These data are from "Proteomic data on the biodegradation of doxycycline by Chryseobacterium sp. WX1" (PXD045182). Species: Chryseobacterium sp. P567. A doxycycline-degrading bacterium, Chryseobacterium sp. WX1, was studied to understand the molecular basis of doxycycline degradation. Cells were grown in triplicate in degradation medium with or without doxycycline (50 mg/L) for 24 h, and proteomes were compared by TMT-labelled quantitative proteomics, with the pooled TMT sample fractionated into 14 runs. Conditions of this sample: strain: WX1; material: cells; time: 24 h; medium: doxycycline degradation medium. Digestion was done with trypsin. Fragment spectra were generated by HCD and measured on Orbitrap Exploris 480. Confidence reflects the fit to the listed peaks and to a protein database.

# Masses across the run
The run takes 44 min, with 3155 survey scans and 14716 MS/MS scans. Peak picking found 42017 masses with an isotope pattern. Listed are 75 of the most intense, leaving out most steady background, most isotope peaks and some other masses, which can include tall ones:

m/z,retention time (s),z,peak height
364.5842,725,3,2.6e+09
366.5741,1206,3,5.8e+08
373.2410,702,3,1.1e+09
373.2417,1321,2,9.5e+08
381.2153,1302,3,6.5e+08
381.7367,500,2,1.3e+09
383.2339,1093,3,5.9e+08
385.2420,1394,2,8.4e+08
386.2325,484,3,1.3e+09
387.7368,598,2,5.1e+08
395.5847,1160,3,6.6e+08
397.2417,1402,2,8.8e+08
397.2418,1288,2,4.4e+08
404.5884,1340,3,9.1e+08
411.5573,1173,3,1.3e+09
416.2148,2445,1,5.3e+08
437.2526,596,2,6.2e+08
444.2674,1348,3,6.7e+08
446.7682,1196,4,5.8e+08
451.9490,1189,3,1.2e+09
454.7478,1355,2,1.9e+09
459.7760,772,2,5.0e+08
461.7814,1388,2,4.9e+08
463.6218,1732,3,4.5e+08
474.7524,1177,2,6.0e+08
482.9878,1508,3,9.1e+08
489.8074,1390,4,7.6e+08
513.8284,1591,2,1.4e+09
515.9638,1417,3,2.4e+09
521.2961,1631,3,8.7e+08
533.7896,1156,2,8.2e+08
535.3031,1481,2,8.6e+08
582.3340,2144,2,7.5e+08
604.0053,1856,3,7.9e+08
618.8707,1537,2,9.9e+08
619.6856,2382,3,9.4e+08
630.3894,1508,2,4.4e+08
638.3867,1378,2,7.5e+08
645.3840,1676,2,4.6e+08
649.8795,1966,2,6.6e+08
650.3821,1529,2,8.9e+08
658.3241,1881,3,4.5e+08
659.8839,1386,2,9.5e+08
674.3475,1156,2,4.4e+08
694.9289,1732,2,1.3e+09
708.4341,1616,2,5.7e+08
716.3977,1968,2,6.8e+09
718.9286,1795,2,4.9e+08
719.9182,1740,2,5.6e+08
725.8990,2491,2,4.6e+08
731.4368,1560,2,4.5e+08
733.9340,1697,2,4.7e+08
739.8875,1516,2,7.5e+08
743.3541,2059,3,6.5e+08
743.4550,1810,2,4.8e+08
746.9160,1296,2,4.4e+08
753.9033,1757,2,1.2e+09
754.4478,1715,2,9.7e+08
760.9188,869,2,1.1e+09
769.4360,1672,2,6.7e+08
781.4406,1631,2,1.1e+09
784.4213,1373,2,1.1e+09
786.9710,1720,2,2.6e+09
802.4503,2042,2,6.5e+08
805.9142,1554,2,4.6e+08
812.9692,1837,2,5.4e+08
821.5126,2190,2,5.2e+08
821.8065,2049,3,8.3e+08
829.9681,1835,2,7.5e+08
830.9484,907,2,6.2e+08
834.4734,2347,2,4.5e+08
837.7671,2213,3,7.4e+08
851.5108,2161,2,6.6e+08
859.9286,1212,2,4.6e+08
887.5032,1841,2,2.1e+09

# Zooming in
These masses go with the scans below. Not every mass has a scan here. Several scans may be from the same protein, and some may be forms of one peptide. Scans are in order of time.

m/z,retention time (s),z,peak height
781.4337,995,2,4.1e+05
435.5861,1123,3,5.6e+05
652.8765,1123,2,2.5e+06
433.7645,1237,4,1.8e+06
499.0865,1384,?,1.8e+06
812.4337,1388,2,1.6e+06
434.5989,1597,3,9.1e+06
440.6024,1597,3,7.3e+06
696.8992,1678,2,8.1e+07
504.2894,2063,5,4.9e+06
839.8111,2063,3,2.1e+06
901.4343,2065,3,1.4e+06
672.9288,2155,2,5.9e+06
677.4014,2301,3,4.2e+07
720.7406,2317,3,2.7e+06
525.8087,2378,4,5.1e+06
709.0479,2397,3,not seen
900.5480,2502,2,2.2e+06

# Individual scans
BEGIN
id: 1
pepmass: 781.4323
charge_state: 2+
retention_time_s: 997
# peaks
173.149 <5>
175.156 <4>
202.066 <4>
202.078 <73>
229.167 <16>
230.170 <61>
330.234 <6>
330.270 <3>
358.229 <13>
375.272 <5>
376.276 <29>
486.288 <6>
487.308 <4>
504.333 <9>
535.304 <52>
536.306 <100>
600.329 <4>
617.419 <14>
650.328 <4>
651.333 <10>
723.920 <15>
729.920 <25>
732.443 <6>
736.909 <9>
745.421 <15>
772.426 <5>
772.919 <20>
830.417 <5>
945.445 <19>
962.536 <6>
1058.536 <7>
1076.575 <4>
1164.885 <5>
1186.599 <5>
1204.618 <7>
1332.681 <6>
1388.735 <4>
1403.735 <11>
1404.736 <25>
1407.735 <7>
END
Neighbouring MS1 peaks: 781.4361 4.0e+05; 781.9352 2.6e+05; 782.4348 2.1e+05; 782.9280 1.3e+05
Identified fragments: 230.170 tag ion | 376.276 y1+ | 772.919 parent-NH3++ | 945.445 b6+ | 617.419 y3+ | 358.229 b1+ | 504.333 y2+ | 1058.536 b7+ | 1204.618 y8+ | 486.288 b2+ | 962.536 y6+ | 732.443 y4+ | 330.234 a1+ | 1186.599 b8+ | 830.417 b5+ | 772.426 parent-H2O++ | 600.329 b3+ | 1076.575 y7+ | 487.308 y2-NH3+
Assignment: [TMT6plex]-QQNTEDIQK[TMT6plex] (near certain, 99%)
Source protein: Magnesium transporter MgtE (mgtE, A0A411DQK1, Chryseobacterium indologenes)

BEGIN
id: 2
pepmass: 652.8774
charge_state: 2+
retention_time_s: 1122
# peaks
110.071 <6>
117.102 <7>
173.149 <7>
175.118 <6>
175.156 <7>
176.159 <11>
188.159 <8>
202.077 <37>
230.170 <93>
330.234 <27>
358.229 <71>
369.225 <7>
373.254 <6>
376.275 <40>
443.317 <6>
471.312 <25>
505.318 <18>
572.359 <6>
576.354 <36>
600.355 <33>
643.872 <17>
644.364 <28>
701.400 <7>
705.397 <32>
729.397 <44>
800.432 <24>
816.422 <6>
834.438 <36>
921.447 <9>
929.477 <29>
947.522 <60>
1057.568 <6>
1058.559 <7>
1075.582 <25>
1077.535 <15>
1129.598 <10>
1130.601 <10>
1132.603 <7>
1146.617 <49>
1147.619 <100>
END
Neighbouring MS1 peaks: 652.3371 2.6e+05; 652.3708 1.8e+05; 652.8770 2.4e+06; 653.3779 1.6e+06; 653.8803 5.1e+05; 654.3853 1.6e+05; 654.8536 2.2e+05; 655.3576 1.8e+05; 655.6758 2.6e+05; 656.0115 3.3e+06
Identified fragments: 230.170 tag ion | 358.229 b1+ | 947.522 y6+ | 729.397 b4+ | 376.275 y1+ | 576.354 y3+ | 834.438 y5+ | 600.355 b3+ | 705.397 y4+ | 929.477 b6+ | 644.364 parent-NH3++ | 330.234 a1+ | 471.312 b2+ | 800.432 b5+ | 505.318 y2+ | 643.872 parent-H2O++ | 701.400 a4+ | 443.317 a2+ | 572.359 a3+ | 816.422 y5-H2O+
Assignment: [TMT6plex]-QLEEAEK[TMT6plex] (near certain, 98%)
Source protein: Lysine transporter LysE (EU348_19175, A0A411DS26, Chryseobacterium indologenes)

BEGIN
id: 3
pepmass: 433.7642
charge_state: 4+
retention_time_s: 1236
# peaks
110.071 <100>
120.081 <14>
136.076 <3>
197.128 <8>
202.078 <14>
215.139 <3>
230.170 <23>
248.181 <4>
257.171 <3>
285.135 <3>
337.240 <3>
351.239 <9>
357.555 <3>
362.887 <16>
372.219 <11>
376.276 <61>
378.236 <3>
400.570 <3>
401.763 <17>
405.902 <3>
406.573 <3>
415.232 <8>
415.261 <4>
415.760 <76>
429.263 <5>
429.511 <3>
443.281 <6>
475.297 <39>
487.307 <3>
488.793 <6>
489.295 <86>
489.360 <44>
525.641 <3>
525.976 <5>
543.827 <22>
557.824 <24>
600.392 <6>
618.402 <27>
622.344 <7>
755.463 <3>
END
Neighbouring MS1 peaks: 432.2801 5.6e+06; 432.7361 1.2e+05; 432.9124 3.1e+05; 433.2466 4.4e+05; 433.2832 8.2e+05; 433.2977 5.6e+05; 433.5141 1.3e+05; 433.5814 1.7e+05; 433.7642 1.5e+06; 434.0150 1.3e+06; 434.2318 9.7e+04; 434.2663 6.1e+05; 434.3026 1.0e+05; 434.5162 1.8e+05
Identified fragments: 110.071 imm H | 489.295 b4++ | 415.760 b3++ | 376.276 y1+ | 489.360 y2+ | 618.402 y3+ | 557.824 b5++ | 230.170 tag ion | 120.081 imm F | 372.219 b5+++ | 351.239 b2++ | 415.232 b6+++ | 622.344 b6++ | 600.392 y3-H2O+ | 429.263 parent-H2O++++ | 285.135 internal FH | 378.236 y4++ | 755.463 y4+ | 429.511 parent-NH3++++ | 487.307 internal K[TMT6plex]E
Assignment: [TMT6plex]-NK[TMT6plex]EFHELK[TMT6plex] (near certain, 99%)
Source protein: Hydroxymethylbilane synthase (EU348_18135, A0A411DRJ4, Chryseobacterium indologenes)

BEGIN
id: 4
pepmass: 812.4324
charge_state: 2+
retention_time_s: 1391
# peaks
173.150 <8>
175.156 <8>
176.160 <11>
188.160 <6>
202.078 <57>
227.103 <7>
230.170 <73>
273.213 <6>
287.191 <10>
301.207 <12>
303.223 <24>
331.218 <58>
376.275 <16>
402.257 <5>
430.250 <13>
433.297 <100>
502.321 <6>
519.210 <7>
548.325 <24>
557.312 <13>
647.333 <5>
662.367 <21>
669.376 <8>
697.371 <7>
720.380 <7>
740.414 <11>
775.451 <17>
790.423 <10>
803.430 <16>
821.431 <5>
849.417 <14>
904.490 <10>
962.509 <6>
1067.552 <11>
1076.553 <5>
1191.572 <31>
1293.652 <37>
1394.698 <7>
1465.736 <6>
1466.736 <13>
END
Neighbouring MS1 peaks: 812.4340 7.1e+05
Identified fragments: 433.297 y2+ | 230.170 tag ion | 331.218 b1+ | 1293.652 y9+ | 1191.572 b8+ | 303.223 a1+ | 548.325 y3+ | 662.367 y4+ | 775.451 y5+ | 803.430 parent-H2O++ | 376.275 y1+ | 849.417 b5+ | 557.312 b3+ | 1067.552 y7+ | 904.490 y6+ | 227.103 internal PE | 720.380 b4+ | 519.210 internal PEYE | 962.509 b6+ | 1076.553 b7+ | 647.333 y9++
Assignment: [TMT6plex]-TPEYEINN[Deamidated]GK[TMT6plex] (near certain, 99%)
Source protein: Peptidoglycan synthetase (EU348_11625, A0A411DN43, Chryseobacterium indologenes)

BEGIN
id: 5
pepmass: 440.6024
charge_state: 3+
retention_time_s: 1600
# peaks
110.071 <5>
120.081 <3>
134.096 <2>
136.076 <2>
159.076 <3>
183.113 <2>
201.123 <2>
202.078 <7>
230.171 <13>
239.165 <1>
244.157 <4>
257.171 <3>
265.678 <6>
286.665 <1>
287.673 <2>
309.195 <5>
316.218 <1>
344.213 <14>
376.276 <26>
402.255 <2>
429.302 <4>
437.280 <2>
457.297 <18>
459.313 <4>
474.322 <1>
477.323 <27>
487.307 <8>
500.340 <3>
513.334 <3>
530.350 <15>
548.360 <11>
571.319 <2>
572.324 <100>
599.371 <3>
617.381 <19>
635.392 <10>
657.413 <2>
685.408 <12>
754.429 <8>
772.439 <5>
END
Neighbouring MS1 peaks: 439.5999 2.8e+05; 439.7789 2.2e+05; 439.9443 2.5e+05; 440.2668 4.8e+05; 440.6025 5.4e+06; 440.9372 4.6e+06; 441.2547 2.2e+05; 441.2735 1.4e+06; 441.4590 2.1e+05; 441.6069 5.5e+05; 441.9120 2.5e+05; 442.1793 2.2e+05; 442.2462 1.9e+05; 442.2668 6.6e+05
Identified fragments: 572.324 b3+ | 477.323 y2+ | 376.276 y1+ | 617.381 y4-H2O+ | 457.297 b2+ | 530.350 y3-H2O+ | 344.213 b1+ | 230.171 tag ion | 685.408 b4+ | 548.360 y3+ | 635.392 y4+ | 754.429 b5-H2O+ | 265.678 y3-H2O++ | 309.195 y4-H2O++ | 772.439 b5+ | 459.313 y2-H2O+ | 429.302 a2+ | 159.076 internal SA | 657.413 a4+ | 201.123 internal IS | 183.113 internal IS-H2O | 316.218 a1+ | 239.165 y2++
Assignment: [TMT6plex]-NLDISATK[TMT6plex] (near certain, 99%)
Source protein: 3-oxoacyl-[acyl-carrier-protein] synthase 2 (fabF, A0A411DRI8, Chryseobacterium indologenes)

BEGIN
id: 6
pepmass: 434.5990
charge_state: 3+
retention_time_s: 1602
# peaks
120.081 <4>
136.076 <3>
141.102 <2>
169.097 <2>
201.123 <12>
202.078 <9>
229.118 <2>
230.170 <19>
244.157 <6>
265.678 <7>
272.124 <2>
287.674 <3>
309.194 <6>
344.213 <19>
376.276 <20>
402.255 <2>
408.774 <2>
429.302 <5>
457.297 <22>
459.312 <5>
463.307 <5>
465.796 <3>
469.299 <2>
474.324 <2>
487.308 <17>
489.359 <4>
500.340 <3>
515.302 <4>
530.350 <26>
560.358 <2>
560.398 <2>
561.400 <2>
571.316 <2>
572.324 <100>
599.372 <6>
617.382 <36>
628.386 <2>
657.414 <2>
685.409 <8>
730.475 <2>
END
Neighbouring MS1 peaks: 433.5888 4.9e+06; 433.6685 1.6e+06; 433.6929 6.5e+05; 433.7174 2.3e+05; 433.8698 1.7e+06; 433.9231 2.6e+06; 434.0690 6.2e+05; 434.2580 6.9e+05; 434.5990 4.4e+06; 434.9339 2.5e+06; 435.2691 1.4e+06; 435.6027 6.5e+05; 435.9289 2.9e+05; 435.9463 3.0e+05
Relative to scan 5, this peptide measures about 18.01 Da lighter. Shared peaks include that scan's b1+, b2+, b3+, b4+ and y1+. Moved by the same mass: scan 5's y2+ to 459.312, y3+ to 530.350, y4+ to 617.382.
Identified fragments: 572.324 b3+ | 617.382 y4+ | 530.350 y3+ | 457.297 b2+ | 376.276 y1+ | 230.170 tag ion | 344.213 b1+ | 201.123 internal IS | 685.409 b4+ | 265.678 y3++ | 309.194 y4++ | 599.372 y4-H2O+ | 429.302 a2+ | 459.312 y2+ | 229.118 internal LD | 657.414 a4+
Assignment: [TMT6plex]-NLDISAT[Dehydrated]K[TMT6plex] (very likely, 90%)
Source protein: 3-oxoacyl-[acyl-carrier-protein] synthase 2 (fabF, A0A411DRI8, Chryseobacterium indologenes)

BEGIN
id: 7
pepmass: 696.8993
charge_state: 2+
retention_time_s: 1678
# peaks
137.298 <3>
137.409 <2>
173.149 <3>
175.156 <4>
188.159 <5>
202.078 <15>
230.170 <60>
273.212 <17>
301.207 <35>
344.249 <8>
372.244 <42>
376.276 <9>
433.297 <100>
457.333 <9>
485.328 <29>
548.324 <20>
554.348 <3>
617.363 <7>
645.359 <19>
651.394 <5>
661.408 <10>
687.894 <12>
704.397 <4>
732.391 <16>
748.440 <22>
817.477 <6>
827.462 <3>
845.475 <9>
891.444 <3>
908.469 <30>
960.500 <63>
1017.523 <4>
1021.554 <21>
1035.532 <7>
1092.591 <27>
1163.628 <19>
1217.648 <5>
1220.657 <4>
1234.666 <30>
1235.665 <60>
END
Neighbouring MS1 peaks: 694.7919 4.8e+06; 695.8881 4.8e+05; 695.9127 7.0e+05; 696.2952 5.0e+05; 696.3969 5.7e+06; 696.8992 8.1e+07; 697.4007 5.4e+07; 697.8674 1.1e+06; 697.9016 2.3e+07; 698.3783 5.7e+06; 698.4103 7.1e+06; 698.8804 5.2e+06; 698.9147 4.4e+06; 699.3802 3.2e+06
Identified fragments: 433.297 y2+ | 960.500 b7+ | 230.170 tag ion | 372.244 b2+ | 301.207 b1+ | 908.469 y6+ | 485.328 b3+ | 1092.591 y8+ | 748.440 y5+ | 1021.554 y7+ | 548.324 y3+ | 645.359 b4+ | 273.212 a1+ | 732.391 b5+ | 687.894 parent-H2O++ | 661.408 y4+ | 457.333 a3+ | 845.475 b6+ | 376.276 y1+ | 344.249 a2+ | 617.363 a4+ | 817.477 a6+ | 704.397 a5+ | 1017.523 b8+ | 827.462 b6-H2O+ | 891.444 y6-NH3+
Assignment: [TMT6plex]-AALC[Carbamidomethyl]SLDGK[TMT6plex] (near certain, 99%)
Source protein: Hydroxymethylbilane synthase (EU348_18135, A0A411DRJ4, Chryseobacterium indologenes)

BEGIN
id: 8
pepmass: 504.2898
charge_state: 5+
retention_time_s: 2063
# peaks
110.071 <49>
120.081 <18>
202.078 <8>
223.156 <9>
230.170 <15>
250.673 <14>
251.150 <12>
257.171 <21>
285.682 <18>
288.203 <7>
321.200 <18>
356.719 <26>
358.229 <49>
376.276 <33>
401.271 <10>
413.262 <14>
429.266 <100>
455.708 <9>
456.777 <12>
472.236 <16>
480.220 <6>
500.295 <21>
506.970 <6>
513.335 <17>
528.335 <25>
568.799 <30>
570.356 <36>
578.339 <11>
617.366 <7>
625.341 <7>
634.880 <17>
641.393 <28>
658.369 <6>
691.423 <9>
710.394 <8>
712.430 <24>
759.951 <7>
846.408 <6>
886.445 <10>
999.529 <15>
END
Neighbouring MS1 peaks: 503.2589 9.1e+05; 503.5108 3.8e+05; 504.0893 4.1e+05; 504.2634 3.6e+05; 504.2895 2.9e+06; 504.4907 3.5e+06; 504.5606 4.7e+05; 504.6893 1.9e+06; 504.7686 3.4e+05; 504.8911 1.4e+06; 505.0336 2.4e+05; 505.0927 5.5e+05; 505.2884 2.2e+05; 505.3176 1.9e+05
Identified fragments: 429.266 b2+ | 358.229 b1+ | 110.071 imm H | 570.356 y3+ | 376.276 y1+ | 568.799 b8++ | 641.393 y4+ | 356.719 y5++ | 528.335 b3+ | 712.430 y5+ | 500.295 y8++ | 257.171 y2++ | 285.682 y3++ | 321.200 y4++ | 513.335 y2+ | 634.880 y11++ | 999.529 b7+ | 230.170 tag ion | 413.262 y6++ | 456.777 y7++ | 251.150 internal IH | 578.339 y10++ | 401.271 a2+ | 886.445 b6+ | 691.423 y12++ | 223.156 internal IH-CO | 710.394 b11++ | 625.341 b9++ | 759.951 y13++ | 506.970 y13+++ | 480.220 internal NDIH
Assignment: [TMT6plex]-QAVENDIHILGVSSLAAGHK[TMT6plex] (near certain, 99%)
Source protein: methylmalonyl-CoA mutase (EU348_13470, A0A411DP90, Chryseobacterium indologenes)

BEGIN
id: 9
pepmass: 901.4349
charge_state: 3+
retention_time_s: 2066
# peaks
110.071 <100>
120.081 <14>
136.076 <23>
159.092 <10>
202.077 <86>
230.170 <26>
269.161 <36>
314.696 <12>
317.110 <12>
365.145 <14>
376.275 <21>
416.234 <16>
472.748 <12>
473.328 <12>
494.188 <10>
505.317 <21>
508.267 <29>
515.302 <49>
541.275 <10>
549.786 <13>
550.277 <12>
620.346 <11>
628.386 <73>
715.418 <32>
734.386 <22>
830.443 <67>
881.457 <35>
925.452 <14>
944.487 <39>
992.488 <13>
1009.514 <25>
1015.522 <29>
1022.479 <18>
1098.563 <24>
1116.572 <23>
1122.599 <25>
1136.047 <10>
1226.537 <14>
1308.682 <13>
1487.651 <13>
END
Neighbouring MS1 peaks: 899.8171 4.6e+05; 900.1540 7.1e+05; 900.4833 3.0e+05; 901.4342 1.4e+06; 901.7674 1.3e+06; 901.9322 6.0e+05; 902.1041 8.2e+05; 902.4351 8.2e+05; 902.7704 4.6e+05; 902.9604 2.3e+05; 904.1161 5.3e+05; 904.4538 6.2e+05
Identified fragments: 110.071 imm H | 628.386 b4+ | 830.443 b6+ | 515.302 b3+ | 944.487 b7+ | 269.161 y2+ | 715.418 b5+ | 1015.522 b8+ | 230.170 tag ion | 1098.563 b9-H2O+ | 136.076 imm Y | 1116.572 b9+ | 1022.479 b17++ | 416.234 b2+ | 120.081 imm F | 1226.537 y10+ | 925.452 y7+ | 1487.651 y12+ | 317.110 internal SDN | 1136.047 b19++
Assignment: [TMT6plex]-GEVLSDNATVNFGEDHELNYHL (near certain, 99%)
Source protein: Large ribosomal subunit protein bL21 (rplU, A0A411DPG2, Chryseobacterium indologenes)

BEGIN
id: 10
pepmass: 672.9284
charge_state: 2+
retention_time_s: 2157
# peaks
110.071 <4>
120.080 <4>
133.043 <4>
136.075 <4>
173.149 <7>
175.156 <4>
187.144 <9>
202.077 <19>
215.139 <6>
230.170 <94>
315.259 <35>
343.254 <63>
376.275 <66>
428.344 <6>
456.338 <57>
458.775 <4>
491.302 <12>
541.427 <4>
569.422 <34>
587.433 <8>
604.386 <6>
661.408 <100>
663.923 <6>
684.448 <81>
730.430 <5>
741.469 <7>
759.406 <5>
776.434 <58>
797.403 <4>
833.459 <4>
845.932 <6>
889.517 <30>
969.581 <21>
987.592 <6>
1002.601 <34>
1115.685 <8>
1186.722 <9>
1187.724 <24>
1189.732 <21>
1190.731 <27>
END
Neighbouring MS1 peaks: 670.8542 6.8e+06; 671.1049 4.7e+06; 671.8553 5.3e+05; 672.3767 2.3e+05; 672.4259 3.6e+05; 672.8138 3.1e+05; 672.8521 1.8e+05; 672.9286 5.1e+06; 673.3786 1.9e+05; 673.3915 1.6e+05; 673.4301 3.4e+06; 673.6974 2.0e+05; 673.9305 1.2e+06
Identified fragments: 661.408 y4+ | 230.170 tag ion | 684.448 b4+ | 376.275 y1+ | 343.254 b1+ | 776.434 y5+ | 456.338 b2+ | 315.259 a1+ | 569.422 b3+ | 1002.601 y7+ | 889.517 y6+ | 969.581 b7+ | 491.302 y2+ | 741.469 b5+ | 663.923 parent-H2O++ | 428.344 a2+ | 604.386 y3+ | 759.406 y5-NH3+ | 541.427 a3+
Assignment: [TMT6plex]-ILLN[Deamidated]GIDK[TMT6plex] (toss-up, 50%) or [TMT6plex]-LLLN[Deamidated]GIDK[TMT6plex] (toss-up, 50%)
The sequence fits with Ile and with Leu.
Source protein: DUF4197 family protein (EU348_03045, A0A411DIJ7, Chryseobacterium indologenes)

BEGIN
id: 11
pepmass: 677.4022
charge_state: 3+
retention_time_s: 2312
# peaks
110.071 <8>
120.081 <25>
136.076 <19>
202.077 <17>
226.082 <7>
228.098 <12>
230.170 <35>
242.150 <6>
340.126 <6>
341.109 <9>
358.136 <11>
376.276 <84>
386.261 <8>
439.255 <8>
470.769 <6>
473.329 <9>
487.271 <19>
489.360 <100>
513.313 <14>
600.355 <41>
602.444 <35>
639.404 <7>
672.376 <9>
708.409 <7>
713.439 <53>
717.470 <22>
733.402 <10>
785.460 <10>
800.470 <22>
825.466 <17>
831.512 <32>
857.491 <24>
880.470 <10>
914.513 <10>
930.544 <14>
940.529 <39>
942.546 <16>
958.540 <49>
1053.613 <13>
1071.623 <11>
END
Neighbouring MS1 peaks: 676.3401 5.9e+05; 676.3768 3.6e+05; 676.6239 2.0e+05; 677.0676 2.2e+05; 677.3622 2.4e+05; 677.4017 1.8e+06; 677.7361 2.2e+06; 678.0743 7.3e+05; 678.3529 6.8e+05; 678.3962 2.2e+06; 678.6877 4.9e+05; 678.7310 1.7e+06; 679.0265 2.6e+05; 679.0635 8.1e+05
Identified fragments: 489.360 y2+ | 376.276 y1+ | 713.439 b4+ | 958.540 b7+ | 600.355 b3+ | 940.529 b7-H2O+ | 602.444 y3+ | 230.170 tag ion | 831.512 y5+ | 857.491 b6+ | 800.470 b5+ | 717.470 y4+ | 487.271 b2+ | 942.546 y6-NH3+ | 930.544 a7+ | 1053.613 b8-H2O+ | 1071.623 b8+ | 358.136 internal QND | 242.150 internal IQ
Assignment: [TMT6plex]-QELLSGTIQNDILK[TMT6plex] (near certain, 99%)
Source protein: methylmalonyl-CoA mutase (EU348_13470, A0A411DP90, Chryseobacterium indologenes)
Another precursor seems to contribute: [TMT6plex]-GVPGVADINVFGGQDK[TMT6plex] [z=3] - 386.261 b2+ | 639.404 b5+ | 733.402 y5+ | 825.466 b7+ | 880.470 y6+

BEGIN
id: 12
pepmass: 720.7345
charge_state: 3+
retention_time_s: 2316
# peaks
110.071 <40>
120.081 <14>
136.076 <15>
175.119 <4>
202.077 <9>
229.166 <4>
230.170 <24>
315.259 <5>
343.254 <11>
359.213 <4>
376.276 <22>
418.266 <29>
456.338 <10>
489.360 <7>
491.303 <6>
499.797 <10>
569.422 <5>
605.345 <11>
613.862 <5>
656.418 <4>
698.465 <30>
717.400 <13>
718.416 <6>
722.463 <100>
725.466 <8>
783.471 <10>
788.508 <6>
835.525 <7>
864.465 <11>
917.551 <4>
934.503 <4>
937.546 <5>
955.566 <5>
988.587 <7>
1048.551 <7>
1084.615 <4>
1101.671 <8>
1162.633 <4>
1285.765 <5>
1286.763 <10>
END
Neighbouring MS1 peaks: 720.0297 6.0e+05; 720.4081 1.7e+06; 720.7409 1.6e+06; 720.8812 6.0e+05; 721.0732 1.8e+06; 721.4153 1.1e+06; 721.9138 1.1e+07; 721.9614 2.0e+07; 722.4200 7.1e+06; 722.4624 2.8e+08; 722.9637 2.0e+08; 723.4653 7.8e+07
Identified fragments: 230.170 tag ion | 120.081 imm F | 717.400 b5+ | 864.465 b6+ | 783.471 y7+ | 175.119 y1+
Assignment: [TMT6plex]-GITTDFLASQNPEAVVIR (toss-up, 60%) or none of these (toss-up, 40%)
Source protein: Adenylosuccinate synthetase (purA, A0A411DS44, Chryseobacterium indologenes), if the peptide is right

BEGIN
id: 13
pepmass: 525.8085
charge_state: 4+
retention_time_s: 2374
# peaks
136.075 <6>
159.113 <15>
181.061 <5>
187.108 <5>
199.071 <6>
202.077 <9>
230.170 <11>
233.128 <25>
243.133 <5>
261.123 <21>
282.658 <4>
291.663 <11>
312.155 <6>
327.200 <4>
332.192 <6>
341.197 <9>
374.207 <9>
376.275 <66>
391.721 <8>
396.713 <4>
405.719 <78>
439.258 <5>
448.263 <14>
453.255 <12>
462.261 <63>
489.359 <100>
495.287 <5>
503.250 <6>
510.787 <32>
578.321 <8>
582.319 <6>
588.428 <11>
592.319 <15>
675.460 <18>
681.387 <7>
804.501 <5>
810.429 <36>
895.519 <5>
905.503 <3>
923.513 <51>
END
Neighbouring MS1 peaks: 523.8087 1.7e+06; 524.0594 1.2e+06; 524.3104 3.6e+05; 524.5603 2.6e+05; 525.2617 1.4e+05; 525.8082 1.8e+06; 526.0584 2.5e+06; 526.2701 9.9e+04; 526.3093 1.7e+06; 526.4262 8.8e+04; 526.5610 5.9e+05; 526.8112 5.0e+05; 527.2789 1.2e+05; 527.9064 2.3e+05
Identified fragments: 489.359 y2+ | 405.719 b5++ | 376.275 y1+ | 462.261 b6++ | 923.513 b6+ | 810.429 b5+ | 510.787 b7++ | 233.128 internal PY-CO | 261.123 internal PY | 675.460 y4+ | 159.113 internal SV-CO | 592.319 b8++ | 453.255 b6-H2O++ | 588.428 y3+ | 291.663 b3++ | 230.170 tag ion | 374.207 internal IPY | 341.197 b4++ | 681.387 b4+ | 136.075 imm Y | 582.319 b3+ | 332.192 b4-H2O++ | 503.250 internal EIPY | 439.258 internal VEIP | 804.501 y5+ | 495.287 b2+ | 243.133 internal EI | 187.108 internal SV | 895.519 a6+ | 282.658 b3-H2O++ | 396.713 b5-H2O++ | 905.503 b6-H2O+
Assignment: [TMT6plex]-QHSVEIPYLESVLK[TMT6plex] (near certain, 99%)
Source protein: a variant or close relative of Coproporphyrinogen-III oxidase (hemN, A0A411DM26, Chryseobacterium indologenes)

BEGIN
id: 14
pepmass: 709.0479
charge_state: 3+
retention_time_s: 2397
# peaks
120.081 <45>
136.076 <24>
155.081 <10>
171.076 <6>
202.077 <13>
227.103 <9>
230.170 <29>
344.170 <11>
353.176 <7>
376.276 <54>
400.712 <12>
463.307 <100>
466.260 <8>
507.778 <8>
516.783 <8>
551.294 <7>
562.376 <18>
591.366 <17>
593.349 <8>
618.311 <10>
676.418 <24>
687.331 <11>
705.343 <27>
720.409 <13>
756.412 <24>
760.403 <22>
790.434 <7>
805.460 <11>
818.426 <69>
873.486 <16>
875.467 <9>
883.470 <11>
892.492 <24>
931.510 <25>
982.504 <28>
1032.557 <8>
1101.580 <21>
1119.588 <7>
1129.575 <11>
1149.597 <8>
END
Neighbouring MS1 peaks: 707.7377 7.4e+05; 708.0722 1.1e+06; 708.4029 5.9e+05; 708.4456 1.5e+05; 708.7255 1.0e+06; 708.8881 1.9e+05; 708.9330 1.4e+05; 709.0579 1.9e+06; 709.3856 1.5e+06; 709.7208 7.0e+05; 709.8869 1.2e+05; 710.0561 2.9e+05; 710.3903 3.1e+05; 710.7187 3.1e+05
Identified fragments: 463.307 y2+ | 376.276 y1+ | 120.081 imm F | 230.170 tag ion | 982.504 b6+ | 136.076 imm Y | 756.412 b4+ | 1101.580 a7+ | 591.366 y3+ | 720.409 y4+ | 1129.575 b7+ | 883.470 y5+ | 227.103 internal PE | 593.349 b3+
Assignment: [TMT6plex]-IYSYPEFLYEQSK[TMT6plex] (near certain, 99%)
Source protein: Peptidoglycan synthetase (EU348_11625, A0A411DN43, Chryseobacterium indologenes)
Another precursor seems to contribute: [TMT6plex]-EQMSLITSISENVSK[TMT6plex] [z=3] - 562.376 y3+ | 618.311 b3+ | 676.418 y4+ | 705.343 b4+ | 805.460 y5+ | 818.426 b5+ | 892.492 y6+ | 931.510 b6+ | 1032.557 b7+ | 1119.588 b8+

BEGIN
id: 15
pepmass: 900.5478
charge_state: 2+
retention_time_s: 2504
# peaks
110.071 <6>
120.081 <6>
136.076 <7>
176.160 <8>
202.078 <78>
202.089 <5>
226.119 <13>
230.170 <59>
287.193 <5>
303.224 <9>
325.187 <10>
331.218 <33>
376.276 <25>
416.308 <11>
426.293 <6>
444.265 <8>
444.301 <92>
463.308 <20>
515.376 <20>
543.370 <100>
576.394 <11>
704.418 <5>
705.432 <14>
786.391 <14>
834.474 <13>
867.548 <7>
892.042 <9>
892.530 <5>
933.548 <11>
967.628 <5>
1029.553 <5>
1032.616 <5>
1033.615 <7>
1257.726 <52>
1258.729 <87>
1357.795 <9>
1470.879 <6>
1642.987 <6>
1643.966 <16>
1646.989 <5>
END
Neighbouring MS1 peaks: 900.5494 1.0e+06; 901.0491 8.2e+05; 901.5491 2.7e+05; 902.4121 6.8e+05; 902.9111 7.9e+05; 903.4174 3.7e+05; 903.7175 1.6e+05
Identified fragments: 543.370 b3+ | 444.301 b2+ | 230.170 tag ion | 1257.726 y9+ | 331.218 b1+ | 376.276 y1+ | 463.308 y2+ | 515.376 a3+ | 705.432 y4+ | 226.119 internal PQ | 834.474 y5+ | 416.308 a2+ | 576.394 y3+ | 933.548 y6+ | 325.187 internal VPQ | 303.224 a1+ | 892.042 parent-NH3++ | 867.548 b6+ | 426.293 b2-H2O+ | 1032.616 y7+
Assignment: [TMT6plex]-TLVPQVVEELSK[TMT6plex] (near certain, 99%)
Source protein: methylmalonyl-CoA mutase (EU348_13470, A0A411DP90, Chryseobacterium indologenes)

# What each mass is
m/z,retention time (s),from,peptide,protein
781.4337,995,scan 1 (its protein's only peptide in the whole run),[TMT6plex]-QQNTEDIQK[TMT6plex],mgtE (rests on one peptide)
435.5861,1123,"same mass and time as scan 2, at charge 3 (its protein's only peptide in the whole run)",[TMT6plex]-QLEEAEK[TMT6plex],Lysine transporter LysE (A0A411DS26) (rests on one peptide)
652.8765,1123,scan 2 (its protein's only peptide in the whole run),[TMT6plex]-QLEEAEK[TMT6plex],Lysine transporter LysE (A0A411DS26) (rests on one peptide)
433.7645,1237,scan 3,[TMT6plex]-NK[TMT6plex]EFHELK[TMT6plex],Hydroxymethylbilane synthase (A0A411DRJ4)
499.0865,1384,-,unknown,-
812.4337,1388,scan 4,[TMT6plex]-TPEYEINN[Deamidated]GK[TMT6plex],Peptidoglycan synthetase (A0A411DN43)
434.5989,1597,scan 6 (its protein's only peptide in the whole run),[TMT6plex]-NLDISAT[Dehydrated]K[TMT6plex],fabF (rests on one peptide)
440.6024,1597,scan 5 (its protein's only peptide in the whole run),[TMT6plex]-NLDISATK[TMT6plex],fabF (rests on one peptide)
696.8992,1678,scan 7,[TMT6plex]-AALC[Carbamidomethyl]SLDGK[TMT6plex],Hydroxymethylbilane synthase (A0A411DRJ4)
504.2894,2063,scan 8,[TMT6plex]-QAVENDIHILGVSSLAAGHK[TMT6plex],methylmalonyl-CoA mutase (A0A411DP90)
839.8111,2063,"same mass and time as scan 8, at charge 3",[TMT6plex]-QAVENDIHILGVSSLAAGHK[TMT6plex],methylmalonyl-CoA mutase (A0A411DP90)
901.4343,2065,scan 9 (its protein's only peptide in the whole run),[TMT6plex]-GEVLSDNATVNFGEDHELNYHL,rplU (rests on one peptide)
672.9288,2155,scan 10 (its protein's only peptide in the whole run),[TMT6plex]-ILLN[Deamidated]GIDK[TMT6plex] (I or L uncertain),DUF4197 family protein (A0A411DIJ7) (rests on one peptide)
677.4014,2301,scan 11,[TMT6plex]-QELLSGTIQNDILK[TMT6plex],methylmalonyl-CoA mutase (A0A411DP90)
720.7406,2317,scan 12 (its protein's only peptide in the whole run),[TMT6plex]-GITTDFLASQNPEAVVIR (uncertain),"purA, if the peptide is right (rests on one peptide)"
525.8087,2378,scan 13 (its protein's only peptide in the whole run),[TMT6plex]-QHSVEIPYLESVLK[TMT6plex],a variant or close relative of hemN (rests on one peptide)
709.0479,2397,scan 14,[TMT6plex]-IYSYPEFLYEQSK[TMT6plex],Peptidoglycan synthetase (A0A411DN43)
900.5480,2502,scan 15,[TMT6plex]-TLVPQVVEELSK[TMT6plex],methylmalonyl-CoA mutase (A0A411DP90)

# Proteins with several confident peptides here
- Scans 3 and 7: 2 peptides of Hydroxymethylbilane synthase (EU348_18135, A0A411DRJ4, Chryseobacterium indologenes). These scans cover residues 112-119 and 253-261 of its 302 residues.
- Scans 4 and 14: 2 peptides of Peptidoglycan synthetase (EU348_11625, A0A411DN43, Chryseobacterium indologenes). These scans cover residues 89-101 and 245-254 of its 445 residues.
- Scans 8, 11 and 15: 3 peptides of methylmalonyl-CoA mutase (EU348_13470, A0A411DP90, Chryseobacterium indologenes). These scans cover residues 174-187 and 624-655 of its 705 residues.